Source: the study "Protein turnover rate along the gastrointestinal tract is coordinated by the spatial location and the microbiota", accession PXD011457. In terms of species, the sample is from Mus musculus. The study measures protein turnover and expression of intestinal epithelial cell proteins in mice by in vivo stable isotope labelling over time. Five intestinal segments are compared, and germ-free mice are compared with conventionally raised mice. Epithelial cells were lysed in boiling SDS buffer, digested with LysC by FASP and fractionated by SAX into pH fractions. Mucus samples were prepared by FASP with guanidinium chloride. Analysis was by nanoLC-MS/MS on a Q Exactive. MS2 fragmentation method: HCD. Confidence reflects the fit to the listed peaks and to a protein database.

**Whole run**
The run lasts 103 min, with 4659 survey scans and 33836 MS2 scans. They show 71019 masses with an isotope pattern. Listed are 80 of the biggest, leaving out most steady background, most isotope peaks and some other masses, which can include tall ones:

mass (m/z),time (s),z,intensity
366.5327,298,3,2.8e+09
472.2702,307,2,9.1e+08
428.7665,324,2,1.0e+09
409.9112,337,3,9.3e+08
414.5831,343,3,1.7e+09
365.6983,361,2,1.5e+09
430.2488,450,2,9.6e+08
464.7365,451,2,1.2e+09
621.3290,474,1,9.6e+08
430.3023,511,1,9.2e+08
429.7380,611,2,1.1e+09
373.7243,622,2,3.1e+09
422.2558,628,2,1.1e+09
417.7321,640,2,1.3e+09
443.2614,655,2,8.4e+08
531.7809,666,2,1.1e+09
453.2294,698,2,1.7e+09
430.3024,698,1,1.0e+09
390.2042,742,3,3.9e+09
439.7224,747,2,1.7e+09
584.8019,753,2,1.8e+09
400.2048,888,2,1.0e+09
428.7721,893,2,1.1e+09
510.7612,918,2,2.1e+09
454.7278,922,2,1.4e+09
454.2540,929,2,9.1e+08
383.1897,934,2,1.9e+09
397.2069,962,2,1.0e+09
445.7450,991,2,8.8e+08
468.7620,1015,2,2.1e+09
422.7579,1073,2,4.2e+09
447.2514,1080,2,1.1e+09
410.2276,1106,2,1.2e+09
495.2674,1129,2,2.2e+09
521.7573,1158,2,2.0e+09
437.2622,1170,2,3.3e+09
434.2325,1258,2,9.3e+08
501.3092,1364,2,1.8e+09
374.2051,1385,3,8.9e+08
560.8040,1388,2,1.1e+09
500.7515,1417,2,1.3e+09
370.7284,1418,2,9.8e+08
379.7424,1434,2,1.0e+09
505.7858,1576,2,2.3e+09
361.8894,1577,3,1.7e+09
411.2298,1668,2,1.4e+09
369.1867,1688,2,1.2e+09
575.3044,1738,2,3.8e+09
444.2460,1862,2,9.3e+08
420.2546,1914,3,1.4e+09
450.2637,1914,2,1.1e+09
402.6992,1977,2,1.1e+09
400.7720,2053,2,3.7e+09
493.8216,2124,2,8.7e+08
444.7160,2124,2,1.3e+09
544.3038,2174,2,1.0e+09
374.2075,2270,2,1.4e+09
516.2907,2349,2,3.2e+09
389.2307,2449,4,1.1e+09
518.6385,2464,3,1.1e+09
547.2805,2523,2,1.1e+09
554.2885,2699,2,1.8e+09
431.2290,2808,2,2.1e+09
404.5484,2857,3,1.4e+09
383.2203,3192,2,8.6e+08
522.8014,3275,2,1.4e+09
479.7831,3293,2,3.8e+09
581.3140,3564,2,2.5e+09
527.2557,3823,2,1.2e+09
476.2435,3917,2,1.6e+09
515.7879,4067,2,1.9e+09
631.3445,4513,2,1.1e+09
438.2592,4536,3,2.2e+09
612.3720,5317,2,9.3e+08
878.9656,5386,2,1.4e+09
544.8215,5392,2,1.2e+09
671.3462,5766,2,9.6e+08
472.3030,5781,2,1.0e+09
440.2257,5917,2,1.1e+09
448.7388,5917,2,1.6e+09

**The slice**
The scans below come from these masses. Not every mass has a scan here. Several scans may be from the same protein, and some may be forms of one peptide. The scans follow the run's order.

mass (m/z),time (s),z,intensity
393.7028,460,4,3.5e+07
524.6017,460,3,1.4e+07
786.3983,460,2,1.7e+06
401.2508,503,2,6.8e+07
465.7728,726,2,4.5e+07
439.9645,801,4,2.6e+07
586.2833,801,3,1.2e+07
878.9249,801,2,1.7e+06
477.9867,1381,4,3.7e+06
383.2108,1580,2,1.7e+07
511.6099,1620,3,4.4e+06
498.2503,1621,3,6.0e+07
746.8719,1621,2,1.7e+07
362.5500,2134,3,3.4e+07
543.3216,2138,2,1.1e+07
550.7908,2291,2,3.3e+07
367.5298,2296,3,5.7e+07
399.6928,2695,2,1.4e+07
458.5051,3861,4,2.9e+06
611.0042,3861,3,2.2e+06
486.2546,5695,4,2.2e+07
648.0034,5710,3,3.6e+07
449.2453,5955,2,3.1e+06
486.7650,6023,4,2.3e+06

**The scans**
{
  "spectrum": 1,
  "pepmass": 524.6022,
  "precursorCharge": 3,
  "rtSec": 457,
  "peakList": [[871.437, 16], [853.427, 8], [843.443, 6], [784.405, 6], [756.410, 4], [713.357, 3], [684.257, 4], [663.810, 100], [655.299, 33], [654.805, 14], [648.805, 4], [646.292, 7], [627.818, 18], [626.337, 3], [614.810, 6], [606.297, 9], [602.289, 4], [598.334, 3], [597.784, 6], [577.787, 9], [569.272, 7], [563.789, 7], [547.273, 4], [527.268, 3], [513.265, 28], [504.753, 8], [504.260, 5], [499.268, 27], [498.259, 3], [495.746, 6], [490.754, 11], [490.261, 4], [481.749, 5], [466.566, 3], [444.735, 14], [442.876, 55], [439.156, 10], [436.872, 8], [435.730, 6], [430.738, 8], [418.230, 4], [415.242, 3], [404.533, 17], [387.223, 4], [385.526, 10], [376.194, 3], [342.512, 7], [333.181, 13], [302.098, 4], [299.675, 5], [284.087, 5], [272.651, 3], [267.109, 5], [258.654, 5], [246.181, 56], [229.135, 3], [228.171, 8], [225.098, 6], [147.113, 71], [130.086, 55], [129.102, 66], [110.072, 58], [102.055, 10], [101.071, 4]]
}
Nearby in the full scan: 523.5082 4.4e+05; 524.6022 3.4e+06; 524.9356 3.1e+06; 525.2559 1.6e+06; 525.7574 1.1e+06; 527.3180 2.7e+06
Top hit: GSRRSVSASHEGDVK
Confidence in the match: 0.99
Could also be: none close
Protein: Delta(14)-sterol reductase LBR (Lbr, Q3U9G9)
Ions assigned: 147.113 = y1; 246.181 = y2; 418.230 = y4; 547.273 = y5; 229.135 = b4^2; 272.651 = b5^2; 444.735 = b9^2; 513.265 = b10^2; 577.787 = b11^2; 606.297 = b12^2; 663.810 = b13^2; 129.102 = y1-H2O; 130.086 = y1-NH3; 228.171 = y2-H2O; 527.268 = b5-NH3; 626.337 = b6-NH3; 784.405 = b8-NH3; 871.437 = b9-NH3; 435.730 = b9-H2O^2; 504.260 = b10-H2O^2; 504.753 = b10-NH3^2; 569.272 = b11-NH3^2; 597.784 = b12-NH3^2; 654.805 = b13-H2O^2; 655.299 = b13-NH3^2; 225.098 = internal SH; 267.109 = internal HE; 284.087 = internal EGD-H2O; 302.098 = internal EGD; 439.156 = internal HEGD; 102.055 = E immonium; 110.072 = H immonium

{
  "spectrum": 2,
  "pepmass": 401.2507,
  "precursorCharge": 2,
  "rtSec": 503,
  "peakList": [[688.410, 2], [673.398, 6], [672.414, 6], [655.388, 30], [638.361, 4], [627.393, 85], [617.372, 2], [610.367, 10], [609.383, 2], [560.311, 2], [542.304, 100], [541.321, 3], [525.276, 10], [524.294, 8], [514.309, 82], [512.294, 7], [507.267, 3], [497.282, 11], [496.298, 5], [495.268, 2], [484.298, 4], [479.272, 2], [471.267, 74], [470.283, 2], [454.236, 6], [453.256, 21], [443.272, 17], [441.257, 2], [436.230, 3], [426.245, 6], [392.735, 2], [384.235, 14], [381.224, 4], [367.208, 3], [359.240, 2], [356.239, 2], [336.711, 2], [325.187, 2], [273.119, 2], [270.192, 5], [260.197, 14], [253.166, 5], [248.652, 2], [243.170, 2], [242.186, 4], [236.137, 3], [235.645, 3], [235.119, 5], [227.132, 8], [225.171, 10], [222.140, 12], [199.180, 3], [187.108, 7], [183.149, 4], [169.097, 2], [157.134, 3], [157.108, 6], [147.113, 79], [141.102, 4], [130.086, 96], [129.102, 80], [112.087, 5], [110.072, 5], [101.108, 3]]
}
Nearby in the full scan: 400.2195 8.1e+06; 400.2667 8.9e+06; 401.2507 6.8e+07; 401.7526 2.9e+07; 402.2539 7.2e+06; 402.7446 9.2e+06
Top hit: RLNSALK
Confidence in the match: 0.99
Could also be: none close
Protein: Large ribosomal subunit protein mL62 (Mrpl58, Q8R035)
Ions assigned: 147.113 = y1; 260.197 = y2; 270.192 = b2; 384.235 = b3; 471.267 = b4; 236.137 = b4^2; 542.304 = b5; 655.388 = b6; 129.102 = y1-H2O; 130.086 = y1-NH3; 242.186 = y2-H2O; 243.170 = y2-NH3; 253.166 = b2-NH3; 367.208 = b3-NH3; 453.256 = b4-H2O; 454.236 = b4-NH3; 227.132 = b4-H2O^2; 524.294 = b5-H2O; 525.276 = b5-NH3; 638.361 = b6-NH3; 356.239 = a3; 443.272 = a4; 514.309 = a5; 627.393 = a6; 392.735 = precursor-NH3^2; 273.119 = internal NSA; 101.108 = K immonium; 112.087 = R-NH3 immonium

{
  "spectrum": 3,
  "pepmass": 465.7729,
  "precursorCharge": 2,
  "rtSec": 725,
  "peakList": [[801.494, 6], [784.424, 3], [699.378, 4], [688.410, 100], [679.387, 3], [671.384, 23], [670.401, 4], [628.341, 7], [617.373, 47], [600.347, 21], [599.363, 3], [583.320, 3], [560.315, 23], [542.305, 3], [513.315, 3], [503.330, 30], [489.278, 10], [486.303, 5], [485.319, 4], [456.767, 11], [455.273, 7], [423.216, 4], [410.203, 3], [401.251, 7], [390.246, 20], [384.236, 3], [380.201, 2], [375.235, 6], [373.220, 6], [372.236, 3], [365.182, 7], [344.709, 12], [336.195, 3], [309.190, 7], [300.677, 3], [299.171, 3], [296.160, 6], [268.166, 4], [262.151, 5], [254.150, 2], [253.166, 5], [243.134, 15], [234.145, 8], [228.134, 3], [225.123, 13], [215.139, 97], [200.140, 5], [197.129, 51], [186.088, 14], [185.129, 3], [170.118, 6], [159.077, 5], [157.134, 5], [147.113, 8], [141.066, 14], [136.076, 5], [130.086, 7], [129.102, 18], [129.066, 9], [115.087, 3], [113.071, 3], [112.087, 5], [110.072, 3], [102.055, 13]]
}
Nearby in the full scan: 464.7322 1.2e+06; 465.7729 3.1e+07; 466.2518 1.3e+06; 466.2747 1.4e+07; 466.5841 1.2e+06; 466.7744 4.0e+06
Top hit: ELANIRSK
Confidence in the match: 0.99
Could also be: none close
Protein: AP-2 complex subunit alpha-2 (Ap2a2, P17427) (or a close relative)
Ions assigned: 147.113 = y1; 234.145 = y2; 390.246 = y3; 503.330 = y4; 617.373 = y5; 309.190 = y5^2; 688.410 = y6; 344.709 = y6^2; 801.494 = y7; 401.251 = y7^2; 243.134 = b2; 784.424 = b7; 129.102 = y1-H2O; 130.086 = y1-NH3; 372.236 = y3-H2O; 373.220 = y3-NH3; 485.319 = y4-H2O; 486.303 = y4-NH3; 599.363 = y5-H2O; 600.347 = y5-NH3; 300.677 = y5-NH3^2; 670.401 = y6-H2O; 671.384 = y6-NH3; 336.195 = y6-NH3^2; 225.123 = b2-H2O; 296.160 = b3-H2O; 410.203 = b4-H2O; 679.387 = b6-H2O; 102.055 = a1; 215.139 = a2; 456.767 = precursor-H2O^2; 157.134 = internal LA-CO; 185.129 = internal LA; 186.088 = internal AN; 200.140 = internal NI-CO; 228.134 = internal NI; 299.171 = internal LAN; 384.236 = internal NIR; 455.273 = internal ANIR; 112.087 = R-NH3 immonium

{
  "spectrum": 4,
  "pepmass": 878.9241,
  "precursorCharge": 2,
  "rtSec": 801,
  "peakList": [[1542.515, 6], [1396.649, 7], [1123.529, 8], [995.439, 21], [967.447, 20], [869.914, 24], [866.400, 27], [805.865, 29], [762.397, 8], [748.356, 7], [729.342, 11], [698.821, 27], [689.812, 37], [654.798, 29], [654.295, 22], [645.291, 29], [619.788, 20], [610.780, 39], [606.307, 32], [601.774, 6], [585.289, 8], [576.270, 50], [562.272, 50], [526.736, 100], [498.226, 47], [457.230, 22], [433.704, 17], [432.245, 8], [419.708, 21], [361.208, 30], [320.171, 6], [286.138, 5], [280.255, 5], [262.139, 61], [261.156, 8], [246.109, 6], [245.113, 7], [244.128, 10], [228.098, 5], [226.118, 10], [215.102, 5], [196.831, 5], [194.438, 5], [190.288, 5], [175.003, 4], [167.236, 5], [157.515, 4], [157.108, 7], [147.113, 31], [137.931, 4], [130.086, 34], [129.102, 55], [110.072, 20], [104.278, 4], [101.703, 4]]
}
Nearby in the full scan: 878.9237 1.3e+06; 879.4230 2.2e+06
Top hit: RYHQSGHEGVSSAVDK
Confidence in the match: 0.99
Could also be: none close
Protein: CD151 antigen (Cd151, O35566)
Ions assigned: 147.113 = y1; 262.139 = y2; 361.208 = y3; 432.245 = y4; 606.307 = y6; 762.397 = y8; 320.171 = b2; 457.230 = b3; 585.289 = b4; 729.342 = b6; 866.400 = b7; 995.439 = b8; 498.226 = b8^2; 526.736 = b9^2; 576.270 = b10^2; 619.788 = b11^2; 698.821 = b13^2; 748.356 = b14^2; 805.865 = b15^2; 129.102 = y1-H2O; 130.086 = y1-NH3; 244.128 = y2-H2O; 245.113 = y2-NH3; 610.780 = b11-H2O^2; 654.295 = b12-H2O^2; 689.812 = b13-H2O^2; 967.447 = a8; 869.914 = precursor-H2O^2; 215.102 = internal VD; 228.098 = internal SSA-H2O; 246.109 = internal SSA; 286.138 = internal EGV; 110.072 = H immonium; 654.798 = b12-H2O^2 13C

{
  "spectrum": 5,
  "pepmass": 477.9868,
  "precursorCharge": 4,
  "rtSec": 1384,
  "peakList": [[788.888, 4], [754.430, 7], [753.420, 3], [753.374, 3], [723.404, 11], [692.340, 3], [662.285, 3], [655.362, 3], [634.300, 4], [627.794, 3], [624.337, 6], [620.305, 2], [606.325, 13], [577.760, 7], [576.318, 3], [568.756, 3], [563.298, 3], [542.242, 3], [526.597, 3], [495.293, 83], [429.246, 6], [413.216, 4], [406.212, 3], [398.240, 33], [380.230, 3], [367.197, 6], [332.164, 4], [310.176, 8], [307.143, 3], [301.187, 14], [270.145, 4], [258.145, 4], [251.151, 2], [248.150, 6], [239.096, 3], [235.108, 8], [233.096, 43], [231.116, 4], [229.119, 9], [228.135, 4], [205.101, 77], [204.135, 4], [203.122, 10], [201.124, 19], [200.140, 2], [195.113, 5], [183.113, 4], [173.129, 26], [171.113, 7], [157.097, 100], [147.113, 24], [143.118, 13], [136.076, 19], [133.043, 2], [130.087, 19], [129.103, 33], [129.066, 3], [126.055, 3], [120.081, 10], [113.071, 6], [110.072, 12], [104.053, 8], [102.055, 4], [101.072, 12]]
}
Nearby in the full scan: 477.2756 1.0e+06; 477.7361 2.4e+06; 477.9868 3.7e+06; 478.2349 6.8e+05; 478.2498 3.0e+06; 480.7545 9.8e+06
Top hit: TMVAGC(+57.02)GKRDHASNIYK with an M+1 precursor
Confidence in the match: 0.90
Could also be: none close
Protein: CD151 antigen (Cd151, O35566)
Ions assigned: 147.113 = y1; 310.176 = y2; 624.337 = y5; 753.374 = y13^2; 788.888 = y14^2; 233.096 = b2; 332.164 = b3; 129.103 = y1-H2O; 130.087 = y1-NH3; 606.325 = y5-H2O; 205.101 = a2; 228.135 = internal VAG; 104.053 = M immonium; 110.072 = H immonium; 133.043 = C(cam) immonium; 136.076 = Y immonium

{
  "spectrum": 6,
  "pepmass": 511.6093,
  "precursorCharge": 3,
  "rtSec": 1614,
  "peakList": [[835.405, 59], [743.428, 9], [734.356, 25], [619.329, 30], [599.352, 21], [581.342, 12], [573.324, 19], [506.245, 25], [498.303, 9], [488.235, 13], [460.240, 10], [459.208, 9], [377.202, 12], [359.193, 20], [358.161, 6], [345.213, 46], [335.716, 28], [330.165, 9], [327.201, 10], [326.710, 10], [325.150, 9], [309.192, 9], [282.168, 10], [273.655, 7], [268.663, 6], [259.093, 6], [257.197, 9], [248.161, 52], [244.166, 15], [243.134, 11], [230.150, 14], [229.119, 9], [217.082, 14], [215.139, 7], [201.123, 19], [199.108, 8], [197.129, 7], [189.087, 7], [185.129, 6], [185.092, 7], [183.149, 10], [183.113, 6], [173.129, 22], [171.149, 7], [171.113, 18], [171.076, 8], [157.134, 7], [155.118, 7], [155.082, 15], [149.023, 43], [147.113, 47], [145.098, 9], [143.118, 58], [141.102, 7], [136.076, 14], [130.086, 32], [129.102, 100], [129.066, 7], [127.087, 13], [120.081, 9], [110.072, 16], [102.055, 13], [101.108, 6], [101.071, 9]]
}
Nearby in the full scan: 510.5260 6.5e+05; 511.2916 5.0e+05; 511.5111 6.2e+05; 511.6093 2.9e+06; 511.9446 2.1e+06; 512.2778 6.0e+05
Top hit: KKGPSTVTDLEETK
Confidence in the match: 0.99
Could also be: none close
Protein: AP-2 complex subunit alpha-2 (Ap2a2, P17427)
Ions assigned: 147.113 = y1; 248.161 = y2; 377.202 = y3; 506.245 = y4; 619.329 = y5; 734.356 = y6; 835.405 = y7; 257.197 = b2; 129.102 = b2^2; 498.303 = b5; 599.352 = b6; 130.086 = y1-NH3; 230.150 = y2-H2O; 359.193 = y3-H2O; 488.235 = y4-H2O; 581.342 = b6-H2O; 101.108 = a1; 127.087 = internal GP-CO; 155.082 = internal GP; 171.076 = internal ST-H2O; 173.129 = internal TV-CO; 183.113 = internal TV-H2O; 185.092 = internal PS; 189.087 = internal ST; 201.123 = internal TV; 215.139 = internal LE-CO; 217.082 = internal TD; 229.119 = internal DL; 243.134 = internal LE; 259.093 = internal EE; 330.165 = internal TDL; 358.161 = internal DLE; 459.208 = internal TDLE; 102.055 = E immonium

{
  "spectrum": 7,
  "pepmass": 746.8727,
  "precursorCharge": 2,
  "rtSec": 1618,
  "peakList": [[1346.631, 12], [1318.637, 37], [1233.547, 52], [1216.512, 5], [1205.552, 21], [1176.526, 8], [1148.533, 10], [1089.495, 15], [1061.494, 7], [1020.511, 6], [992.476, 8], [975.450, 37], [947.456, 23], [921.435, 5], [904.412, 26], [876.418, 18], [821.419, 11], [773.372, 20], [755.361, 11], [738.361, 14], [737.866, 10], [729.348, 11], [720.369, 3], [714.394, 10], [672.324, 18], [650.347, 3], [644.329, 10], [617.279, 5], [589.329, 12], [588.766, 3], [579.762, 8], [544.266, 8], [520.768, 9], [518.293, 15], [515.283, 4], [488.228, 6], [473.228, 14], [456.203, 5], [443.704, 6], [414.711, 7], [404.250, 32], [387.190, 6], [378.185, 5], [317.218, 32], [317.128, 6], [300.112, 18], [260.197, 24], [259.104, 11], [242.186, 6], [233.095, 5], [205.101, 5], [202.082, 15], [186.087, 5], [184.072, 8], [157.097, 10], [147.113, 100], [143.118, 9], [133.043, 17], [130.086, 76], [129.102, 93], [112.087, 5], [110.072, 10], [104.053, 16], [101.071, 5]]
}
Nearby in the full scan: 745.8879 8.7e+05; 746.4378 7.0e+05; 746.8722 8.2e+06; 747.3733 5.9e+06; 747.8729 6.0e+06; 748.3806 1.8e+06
Top hit: GVC(+57.02)RAQTMANSGIK
Confidence in the match: 0.99
Could also be: none close
Protein: Aminoacyl tRNA synthase complex-interacting multifunctional protein 1 (Aimp1, P31230)
Ions assigned: 147.113 = y1; 260.197 = y2; 317.218 = y3; 404.250 = y4; 518.293 = y5; 589.329 = y6; 720.369 = y7; 821.419 = y8; 1020.511 = y10; 157.097 = b2; 317.128 = b3; 473.228 = b4; 544.266 = b5; 672.324 = b6; 773.372 = b7; 387.190 = b7^2; 904.412 = b8; 975.450 = b9; 488.228 = b9^2; 1089.495 = b10; 1176.526 = b11; 588.766 = b11^2; 1233.547 = b12; 617.279 = b12^2; 1346.631 = b13; 130.086 = y1-NH3; 242.186 = y2-H2O; 1318.637 = y12-H2O; 456.203 = b4-NH3; 755.361 = b7-H2O; 378.185 = b7-H2O^2; 443.704 = b8-H2O^2; 579.762 = b11-H2O^2; 1216.512 = b12-NH3; 129.102 = a2; 644.329 = a6; 876.418 = a8; 947.456 = a9; 1061.494 = a10; 1148.533 = a11; 1205.552 = a12; 737.866 = precursor-H2O^2; 738.361 = precursor-NH3^2; 184.072 = internal NS-H2O; 186.087 = internal AN; 202.082 = internal NS; 205.101 = internal TM-CO; 233.095 = internal TM; 259.104 = internal NSG; 101.071 = Q immonium; 104.053 = M immonium; 112.087 = R-NH3 immonium; 133.043 = C(cam) immonium

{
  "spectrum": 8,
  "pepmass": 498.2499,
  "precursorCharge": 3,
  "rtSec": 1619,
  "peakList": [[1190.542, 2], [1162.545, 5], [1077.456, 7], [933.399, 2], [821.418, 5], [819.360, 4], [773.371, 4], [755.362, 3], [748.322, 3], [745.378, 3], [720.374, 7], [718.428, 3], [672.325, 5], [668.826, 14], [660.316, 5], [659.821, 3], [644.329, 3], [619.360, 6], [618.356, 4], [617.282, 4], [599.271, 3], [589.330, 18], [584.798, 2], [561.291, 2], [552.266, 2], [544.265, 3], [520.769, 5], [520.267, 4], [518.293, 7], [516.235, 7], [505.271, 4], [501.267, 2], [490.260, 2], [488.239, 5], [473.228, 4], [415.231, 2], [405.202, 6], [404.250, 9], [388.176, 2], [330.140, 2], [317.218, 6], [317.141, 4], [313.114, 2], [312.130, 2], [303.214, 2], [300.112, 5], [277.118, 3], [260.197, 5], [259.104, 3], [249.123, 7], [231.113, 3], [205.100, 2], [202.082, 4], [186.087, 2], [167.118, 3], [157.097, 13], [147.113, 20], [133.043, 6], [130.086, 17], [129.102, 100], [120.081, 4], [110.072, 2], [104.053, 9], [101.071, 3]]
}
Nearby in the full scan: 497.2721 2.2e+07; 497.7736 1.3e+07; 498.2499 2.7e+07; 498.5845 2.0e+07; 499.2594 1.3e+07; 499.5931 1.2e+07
The same neutral mass as scan 7, at another charge and at about the same time. Shared peaks include scan 7's y1, y2, y3, y4, y5, y6, y7 and y8.
Top hit: GVC(+57.02)RAQTMANSGIK
Confidence in the match: 0.99
Could also be: none close
Protein: Aminoacyl tRNA synthase complex-interacting multifunctional protein 1 (Aimp1, P31230)
Ions assigned: 147.113 = y1; 260.197 = y2; 317.218 = y3; 404.250 = y4; 518.293 = y5; 589.330 = y6; 720.374 = y7; 821.418 = y8; 668.826 = y12^2; 157.097 = b2; 473.228 = b4; 544.265 = b5; 672.325 = b6; 773.371 = b7; 617.282 = b12^2; 130.086 = y1-NH3; 501.267 = y5-NH3; 659.821 = y12-H2O^2; 660.316 = y12-NH3^2; 755.362 = b7-H2O; 129.102 = a2; 644.329 = a6; 745.378 = a7; 186.087 = internal AN; 202.082 = internal NS; 259.104 = internal NSG; 317.141 = internal C(+57.02)R; 330.140 = internal ANSG; 388.176 = internal C(+57.02)RA; 516.235 = internal C(+57.02)RAQ; 101.071 = Q immonium; 104.053 = M immonium; 133.043 = C(cam) immonium

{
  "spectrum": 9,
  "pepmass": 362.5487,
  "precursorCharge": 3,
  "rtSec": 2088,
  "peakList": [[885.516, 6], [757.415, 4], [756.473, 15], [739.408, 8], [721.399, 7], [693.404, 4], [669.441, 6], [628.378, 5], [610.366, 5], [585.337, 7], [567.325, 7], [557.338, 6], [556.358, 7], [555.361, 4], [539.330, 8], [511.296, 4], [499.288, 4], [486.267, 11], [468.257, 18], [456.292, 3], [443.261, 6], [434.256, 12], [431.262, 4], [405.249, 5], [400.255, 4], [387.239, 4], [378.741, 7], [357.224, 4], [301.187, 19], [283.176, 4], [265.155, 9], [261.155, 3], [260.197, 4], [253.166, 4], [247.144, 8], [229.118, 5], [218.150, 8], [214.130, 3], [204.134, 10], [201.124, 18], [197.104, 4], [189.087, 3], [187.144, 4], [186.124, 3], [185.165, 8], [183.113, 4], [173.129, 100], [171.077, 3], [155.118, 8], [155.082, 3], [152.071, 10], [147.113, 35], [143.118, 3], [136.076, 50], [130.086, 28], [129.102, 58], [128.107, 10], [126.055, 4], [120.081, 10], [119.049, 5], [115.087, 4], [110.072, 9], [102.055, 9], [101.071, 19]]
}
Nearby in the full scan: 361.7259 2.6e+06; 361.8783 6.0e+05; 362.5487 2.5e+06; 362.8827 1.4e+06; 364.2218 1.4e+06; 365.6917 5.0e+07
Top hit: TVESIRVPGK
Confidence in the match: 0.99
Could also be: none close
Protein: Regulation of nuclear pre-mRNA domain-containing protein 2 (Rprd2, Q6NXI6)
Ions assigned: 147.113 = y1; 204.134 = y2; 301.187 = y3; 400.255 = y4; 556.358 = y5; 669.441 = y6; 756.473 = y7; 378.741 = y7^2; 885.516 = y8; 443.261 = y8^2; 201.124 = b2; 129.102 = y1-H2O; 130.086 = y1-NH3; 186.124 = y2-H2O; 283.176 = y3-H2O; 539.330 = y5-NH3; 434.256 = y8-H2O^2; 183.113 = b2-H2O; 173.129 = a2; 155.082 = internal PG; 229.118 = internal VE; 357.224 = internal SIR; 456.292 = internal SIRV; 486.267 = internal ESIR; 102.055 = E immonium

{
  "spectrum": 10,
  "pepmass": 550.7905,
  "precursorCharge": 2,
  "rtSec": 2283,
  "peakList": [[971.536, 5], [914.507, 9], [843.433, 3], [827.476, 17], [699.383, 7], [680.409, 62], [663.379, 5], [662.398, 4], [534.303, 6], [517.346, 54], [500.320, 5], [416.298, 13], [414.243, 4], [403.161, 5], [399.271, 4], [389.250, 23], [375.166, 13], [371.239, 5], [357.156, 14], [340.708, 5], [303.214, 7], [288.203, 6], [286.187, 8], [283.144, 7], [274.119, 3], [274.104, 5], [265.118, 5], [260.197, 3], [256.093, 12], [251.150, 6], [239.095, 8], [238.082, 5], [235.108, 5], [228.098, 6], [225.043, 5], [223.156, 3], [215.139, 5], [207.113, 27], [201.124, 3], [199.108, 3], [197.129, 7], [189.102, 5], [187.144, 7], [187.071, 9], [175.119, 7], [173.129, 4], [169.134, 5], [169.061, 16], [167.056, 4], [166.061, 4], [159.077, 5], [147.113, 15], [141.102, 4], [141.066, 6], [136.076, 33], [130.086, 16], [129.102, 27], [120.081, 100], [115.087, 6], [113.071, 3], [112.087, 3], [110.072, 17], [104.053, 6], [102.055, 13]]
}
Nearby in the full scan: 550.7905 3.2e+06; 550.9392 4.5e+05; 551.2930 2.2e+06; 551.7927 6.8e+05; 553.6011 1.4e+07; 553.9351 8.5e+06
Top hit: EGSFYTLRK
Confidence in the match: 0.99
Could also be: none close
Protein: UDP-glucuronosyltransferase 1A1 (Ugt1a1, Q63886)
Ions assigned: 147.113 = y1; 303.214 = y2; 416.298 = y3; 517.346 = y4; 680.409 = y5; 340.708 = y5^2; 827.476 = y6; 414.243 = y6^2; 914.507 = y7; 971.536 = y8; 187.071 = b2; 274.104 = b3; 129.102 = y1-H2O; 130.086 = y1-NH3; 286.187 = y2-NH3; 399.271 = y3-NH3; 500.320 = y4-NH3; 662.398 = y5-H2O; 663.379 = y5-NH3; 169.061 = b2-H2O; 256.093 = b3-H2O; 403.161 = b4-H2O; 102.055 = a1; 159.077 = a2; 187.144 = internal TL-CO; 197.129 = internal TL-H2O; 207.113 = internal SF-CO; 215.139 = internal TL; 235.108 = internal SF; 265.118 = internal YT; 371.239 = internal TLR; 534.303 = internal YTLR; 112.087 = R-NH3 immonium; 120.081 = F immonium; 136.076 = Y immonium

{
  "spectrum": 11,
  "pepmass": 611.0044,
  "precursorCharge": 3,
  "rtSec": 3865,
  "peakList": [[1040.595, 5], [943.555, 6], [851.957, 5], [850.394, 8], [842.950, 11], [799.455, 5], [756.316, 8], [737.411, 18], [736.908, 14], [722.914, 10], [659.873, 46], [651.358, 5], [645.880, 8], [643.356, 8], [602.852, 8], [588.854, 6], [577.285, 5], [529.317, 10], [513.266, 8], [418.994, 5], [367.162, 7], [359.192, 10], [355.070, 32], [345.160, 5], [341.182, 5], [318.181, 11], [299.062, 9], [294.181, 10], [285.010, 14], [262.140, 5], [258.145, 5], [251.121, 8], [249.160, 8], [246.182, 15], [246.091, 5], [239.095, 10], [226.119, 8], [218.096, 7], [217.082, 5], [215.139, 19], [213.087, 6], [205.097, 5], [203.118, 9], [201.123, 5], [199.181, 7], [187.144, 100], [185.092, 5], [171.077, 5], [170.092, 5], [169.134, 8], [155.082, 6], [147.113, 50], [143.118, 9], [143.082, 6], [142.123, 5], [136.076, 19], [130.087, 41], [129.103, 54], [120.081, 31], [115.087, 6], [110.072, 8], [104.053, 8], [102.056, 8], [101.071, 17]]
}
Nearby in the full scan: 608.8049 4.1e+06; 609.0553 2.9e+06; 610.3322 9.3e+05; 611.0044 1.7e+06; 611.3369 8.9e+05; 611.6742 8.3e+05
Top hit: YIRNRIIQFNPGPDK
Confidence in the match: 0.90
Could also be: none close
Protein: Glucosamine-6-phosphate deaminase 1 (Gnpda1, O88958)
Ions assigned: 147.113 = y1; 262.140 = y2; 359.192 = y3; 513.266 = y5; 529.317 = b8^2; 602.852 = b9^2; 659.873 = b10^2; 736.908 = b12^2; 842.950 = b14^2; 129.103 = y1-H2O; 130.087 = y1-NH3; 341.182 = y3-H2O; 799.455 = b6-NH3; 1040.595 = b8-NH3; 651.358 = b10-NH3^2; 249.160 = a2; 367.162 = internal PGPD; 101.071 = Q immonium; 120.081 = F immonium; 136.076 = Y immonium; 737.411 = b12^2 13C

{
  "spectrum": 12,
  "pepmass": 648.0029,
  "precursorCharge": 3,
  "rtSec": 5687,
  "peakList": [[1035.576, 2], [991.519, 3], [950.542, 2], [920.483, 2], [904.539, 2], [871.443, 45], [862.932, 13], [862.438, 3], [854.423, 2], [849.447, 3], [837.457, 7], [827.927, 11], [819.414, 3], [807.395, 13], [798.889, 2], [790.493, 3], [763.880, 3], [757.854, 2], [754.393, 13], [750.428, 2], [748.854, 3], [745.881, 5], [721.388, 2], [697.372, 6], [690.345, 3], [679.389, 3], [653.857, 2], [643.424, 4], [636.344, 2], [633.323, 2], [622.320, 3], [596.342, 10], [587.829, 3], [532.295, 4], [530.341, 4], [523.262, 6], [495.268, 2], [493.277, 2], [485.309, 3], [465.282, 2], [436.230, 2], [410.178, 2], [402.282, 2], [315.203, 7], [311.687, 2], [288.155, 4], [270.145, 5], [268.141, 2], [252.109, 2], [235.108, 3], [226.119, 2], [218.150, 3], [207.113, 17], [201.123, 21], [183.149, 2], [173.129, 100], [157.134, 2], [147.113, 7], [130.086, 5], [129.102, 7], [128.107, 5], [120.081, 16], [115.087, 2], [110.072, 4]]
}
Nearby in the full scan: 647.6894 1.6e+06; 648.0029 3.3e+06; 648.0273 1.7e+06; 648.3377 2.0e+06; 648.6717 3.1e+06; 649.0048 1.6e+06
Top hit: SLSFNSDRMNFLQRVK
Confidence in the match: 0.99
Could also be: none close
Protein: UDP-glucuronosyltransferase 1A1 (Ugt1a1, Q63886)
Ions assigned: 147.113 = y1; 402.282 = y3; 530.341 = y4; 643.424 = y5; 790.493 = y6; 904.539 = y7; 1035.576 = y8; 596.342 = y9^2; 653.857 = y10^2; 697.372 = y11^2; 754.393 = y12^2; 827.927 = y13^2; 871.443 = y14^2; 201.123 = b2; 288.155 = b3; 129.102 = y1-H2O; 130.086 = y1-NH3; 587.829 = y9-NH3^2; 745.881 = y12-NH3^2; 819.414 = y13-NH3^2; 862.438 = y14-H2O^2; 862.932 = y14-NH3^2; 270.145 = b3-H2O; 173.129 = a2; 207.113 = internal SF-CO; 235.108 = internal SF; 120.081 = F immonium

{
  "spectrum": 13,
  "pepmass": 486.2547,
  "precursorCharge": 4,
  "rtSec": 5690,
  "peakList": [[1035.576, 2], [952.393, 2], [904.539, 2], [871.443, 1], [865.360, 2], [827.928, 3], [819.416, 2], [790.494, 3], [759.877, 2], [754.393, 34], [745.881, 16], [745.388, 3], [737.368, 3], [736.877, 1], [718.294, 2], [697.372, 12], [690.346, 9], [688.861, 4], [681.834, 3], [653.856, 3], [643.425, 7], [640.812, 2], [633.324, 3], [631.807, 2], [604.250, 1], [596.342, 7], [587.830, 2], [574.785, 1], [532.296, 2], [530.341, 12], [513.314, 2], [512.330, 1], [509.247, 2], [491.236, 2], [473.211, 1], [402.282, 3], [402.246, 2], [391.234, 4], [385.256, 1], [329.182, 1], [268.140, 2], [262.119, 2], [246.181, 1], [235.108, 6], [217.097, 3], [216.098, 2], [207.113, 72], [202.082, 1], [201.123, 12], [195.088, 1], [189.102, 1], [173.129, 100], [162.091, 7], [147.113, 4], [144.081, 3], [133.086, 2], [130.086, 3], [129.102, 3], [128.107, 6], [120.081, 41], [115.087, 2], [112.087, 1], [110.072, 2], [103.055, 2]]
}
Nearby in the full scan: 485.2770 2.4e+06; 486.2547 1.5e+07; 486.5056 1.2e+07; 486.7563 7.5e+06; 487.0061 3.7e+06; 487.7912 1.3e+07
Same neutral mass as scan 12, in a different charge state and at about the same time. Shared peaks include scan 12's y7, y8, y9^2, y10^2, y11^2, y12^2, y13^2 and y14^2.
Top hit: SLSFNSDRMNFLQRVK
Confidence in the match: 0.99
Could also be: none close
Protein: UDP-glucuronosyltransferase 1A1 (Ugt1a1, Q63886)
Ions assigned: 147.113 = y1; 246.181 = y2; 402.282 = y3; 530.341 = y4; 643.425 = y5; 790.494 = y6; 904.539 = y7; 1035.576 = y8; 596.342 = y9^2; 653.856 = y10^2; 697.372 = y11^2; 754.393 = y12^2; 827.928 = y13^2; 871.443 = y14^2; 201.123 = b2; 129.102 = y1-H2O; 130.086 = y1-NH3; 385.256 = y3-NH3; 512.330 = y4-H2O; 513.314 = y4-NH3; 587.830 = y9-NH3^2; 688.861 = y11-NH3^2; 745.388 = y12-H2O^2; 745.881 = y12-NH3^2; 819.416 = y13-NH3^2; 173.129 = a2; 202.082 = internal NS; 207.113 = internal SF-CO; 217.097 = internal SF-H2O; 235.108 = internal SF; 262.119 = internal FN; 473.211 = internal NSDR; 112.087 = R-NH3 immonium; 120.081 = F immonium

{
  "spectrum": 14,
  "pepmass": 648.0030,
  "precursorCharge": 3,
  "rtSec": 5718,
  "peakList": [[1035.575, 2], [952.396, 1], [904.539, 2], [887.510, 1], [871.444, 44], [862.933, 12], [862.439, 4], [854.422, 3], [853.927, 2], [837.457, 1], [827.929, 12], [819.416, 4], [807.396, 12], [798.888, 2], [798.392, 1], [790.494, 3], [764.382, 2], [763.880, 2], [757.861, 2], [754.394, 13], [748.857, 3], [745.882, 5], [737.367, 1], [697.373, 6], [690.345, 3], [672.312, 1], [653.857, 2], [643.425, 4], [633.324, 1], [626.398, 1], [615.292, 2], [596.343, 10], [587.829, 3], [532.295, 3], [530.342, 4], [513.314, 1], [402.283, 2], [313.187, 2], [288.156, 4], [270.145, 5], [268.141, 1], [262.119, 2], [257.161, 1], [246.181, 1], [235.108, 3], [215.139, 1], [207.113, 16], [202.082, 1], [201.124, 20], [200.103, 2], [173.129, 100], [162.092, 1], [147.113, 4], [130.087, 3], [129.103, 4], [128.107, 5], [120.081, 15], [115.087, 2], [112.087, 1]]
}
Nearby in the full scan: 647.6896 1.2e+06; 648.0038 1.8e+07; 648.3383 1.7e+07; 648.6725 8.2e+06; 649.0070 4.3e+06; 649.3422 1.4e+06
Same precursor as scan 12. Shared peaks include that scan's y7, y8, y9^2, y10^2, y11^2, y12^2, y13^2 and y14^2.
Top hit: SLSFNSDRMNFLQRVK
Confidence in the match: 0.99
Could also be: none close
Protein: UDP-glucuronosyltransferase 1A1 (Ugt1a1, Q63886)
Ions assigned: 147.113 = y1; 246.181 = y2; 402.283 = y3; 530.342 = y4; 643.425 = y5; 790.494 = y6; 904.539 = y7; 1035.575 = y8; 596.343 = y9^2; 653.857 = y10^2; 697.373 = y11^2; 754.394 = y12^2; 827.929 = y13^2; 871.444 = y14^2; 201.124 = b2; 288.156 = b3; 129.103 = y1-H2O; 130.087 = y1-NH3; 513.314 = y4-NH3; 257.161 = y4-NH3^2; 626.398 = y5-NH3; 887.510 = y7-NH3; 587.829 = y9-NH3^2; 745.882 = y12-NH3^2; 819.416 = y13-NH3^2; 862.439 = y14-H2O^2; 862.933 = y14-NH3^2; 270.145 = b3-H2O; 173.129 = a2; 202.082 = internal NS; 207.113 = internal SF-CO; 235.108 = internal SF; 262.119 = internal FN; 112.087 = R-NH3 immonium; 120.081 = F immonium

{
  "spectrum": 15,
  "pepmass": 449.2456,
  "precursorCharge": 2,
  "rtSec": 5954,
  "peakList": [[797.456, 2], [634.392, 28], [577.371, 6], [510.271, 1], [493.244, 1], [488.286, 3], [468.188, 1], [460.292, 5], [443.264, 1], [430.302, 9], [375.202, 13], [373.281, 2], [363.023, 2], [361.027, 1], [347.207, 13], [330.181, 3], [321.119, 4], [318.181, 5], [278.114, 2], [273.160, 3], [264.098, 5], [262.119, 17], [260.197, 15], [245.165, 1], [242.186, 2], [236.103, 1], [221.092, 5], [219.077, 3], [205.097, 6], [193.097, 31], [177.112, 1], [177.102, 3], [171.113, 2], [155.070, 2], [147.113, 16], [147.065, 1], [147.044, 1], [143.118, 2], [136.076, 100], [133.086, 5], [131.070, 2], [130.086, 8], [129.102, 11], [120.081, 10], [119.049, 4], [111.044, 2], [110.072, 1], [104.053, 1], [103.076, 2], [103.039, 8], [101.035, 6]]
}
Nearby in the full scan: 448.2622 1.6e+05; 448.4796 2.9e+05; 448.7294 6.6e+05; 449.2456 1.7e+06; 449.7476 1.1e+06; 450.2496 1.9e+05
Top hit: unidentified

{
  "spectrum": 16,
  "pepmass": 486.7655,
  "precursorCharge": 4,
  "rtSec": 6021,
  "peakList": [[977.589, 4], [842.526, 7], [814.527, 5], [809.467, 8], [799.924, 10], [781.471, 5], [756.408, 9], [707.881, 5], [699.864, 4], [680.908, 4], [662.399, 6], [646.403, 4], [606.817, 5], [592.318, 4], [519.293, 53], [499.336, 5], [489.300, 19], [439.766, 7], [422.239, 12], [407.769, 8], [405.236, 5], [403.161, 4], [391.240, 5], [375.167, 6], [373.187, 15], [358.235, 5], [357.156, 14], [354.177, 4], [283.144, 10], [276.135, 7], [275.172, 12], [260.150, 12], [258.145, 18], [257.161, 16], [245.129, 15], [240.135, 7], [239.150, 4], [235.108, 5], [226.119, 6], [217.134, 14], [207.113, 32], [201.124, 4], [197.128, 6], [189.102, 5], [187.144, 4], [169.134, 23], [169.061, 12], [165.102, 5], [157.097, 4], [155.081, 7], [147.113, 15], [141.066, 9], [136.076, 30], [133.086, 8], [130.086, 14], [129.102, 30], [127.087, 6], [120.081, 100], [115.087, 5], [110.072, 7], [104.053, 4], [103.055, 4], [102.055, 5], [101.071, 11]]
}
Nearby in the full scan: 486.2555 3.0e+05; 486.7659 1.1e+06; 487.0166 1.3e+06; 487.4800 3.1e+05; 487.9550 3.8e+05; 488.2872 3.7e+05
Top hit: EGSFYTLRKFPVPFQK
Confidence in the match: 0.90
Could also be: none close
Protein: UDP-glucuronosyltransferase 1A1 (Ugt1a1, Q63886)
Ions assigned: 147.113 = y1; 275.172 = y2; 422.239 = y3; 519.293 = y4; 260.150 = y4^2; 680.908 = y11^2; 129.102 = y1-H2O; 130.086 = y1-NH3; 257.161 = y2-H2O; 258.145 = y2-NH3; 169.061 = b2-H2O; 403.161 = b4-H2O; 102.055 = a1; 169.134 = internal PV-CO; 197.128 = internal PV; 207.113 = internal SF-CO; 217.134 = internal FP-CO; 235.108 = internal SF; 245.129 = internal FP; 276.135 = internal FQ; 373.187 = internal PFQ; 499.336 = internal TLRK; 101.071 = Q immonium; 120.081 = F immonium; 136.076 = Y immonium

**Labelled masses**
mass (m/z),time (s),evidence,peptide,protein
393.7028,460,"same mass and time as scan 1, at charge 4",GSRRSVSASHEGDVK,Lbr
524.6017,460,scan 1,GSRRSVSASHEGDVK,Lbr
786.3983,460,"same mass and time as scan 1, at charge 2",GSRRSVSASHEGDVK,Lbr
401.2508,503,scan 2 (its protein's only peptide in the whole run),RLNSALK,Mrpl58 (rests on one peptide)
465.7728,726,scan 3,ELANIRSK,Ap2a2 (or a close relative)
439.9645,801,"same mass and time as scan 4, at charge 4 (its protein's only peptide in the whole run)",RYHQSGHEGVSSAVDK,Cd151 (rests on one peptide)
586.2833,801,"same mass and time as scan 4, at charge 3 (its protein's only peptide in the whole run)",RYHQSGHEGVSSAVDK,Cd151 (rests on one peptide)
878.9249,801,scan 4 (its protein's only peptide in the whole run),RYHQSGHEGVSSAVDK,Cd151 (rests on one peptide)
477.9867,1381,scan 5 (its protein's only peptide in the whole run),TMVAGC(+57.02)GKRDHASNIYK with an M+1 precursor,Cd151 (rests on one peptide)
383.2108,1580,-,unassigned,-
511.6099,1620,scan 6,KKGPSTVTDLEETK,Ap2a2
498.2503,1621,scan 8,GVC(+57.02)RAQTMANSGIK,Aimp1
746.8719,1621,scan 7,GVC(+57.02)RAQTMANSGIK,Aimp1
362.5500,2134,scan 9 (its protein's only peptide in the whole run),TVESIRVPGK,Rprd2 (rests on one peptide)
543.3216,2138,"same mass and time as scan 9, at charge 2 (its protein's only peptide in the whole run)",TVESIRVPGK,Rprd2 (rests on one peptide)
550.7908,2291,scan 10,EGSFYTLRK,Ugt1a1
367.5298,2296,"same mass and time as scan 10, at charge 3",EGSFYTLRK,Ugt1a1
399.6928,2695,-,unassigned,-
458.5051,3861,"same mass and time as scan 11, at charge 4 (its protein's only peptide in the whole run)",YIRNRIIQFNPGPDK,Gnpda1 (rests on one peptide)
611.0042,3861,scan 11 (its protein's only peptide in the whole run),YIRNRIIQFNPGPDK,Gnpda1 (rests on one peptide)
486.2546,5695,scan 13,SLSFNSDRMNFLQRVK,Ugt1a1
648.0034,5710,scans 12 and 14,SLSFNSDRMNFLQRVK,Ugt1a1
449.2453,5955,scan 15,unassigned,-
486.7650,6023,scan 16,EGSFYTLRKFPVPFQK,Ugt1a1

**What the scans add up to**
- Scans 3 and 6: 2 peptides of AP-2 complex subunit alpha-2 (Ap2a2, P17427). These scans cover residues 36-43 and 618-631 of its 938 residues. 1 of the peptides could also come from a close relative.
- Scans 4 and 5: 2 peptides of CD151 antigen (Cd151, O35566). These scans cover residues 133-148 and 187-203 of its 253 residues.
- Scans 10, 12, 13, 14 and 16: 3 peptides of UDP-glucuronosyltransferase 1A1 (Ugt1a1, Q63886). These scans cover residues 72-87 and 198-213 of its 535 residues.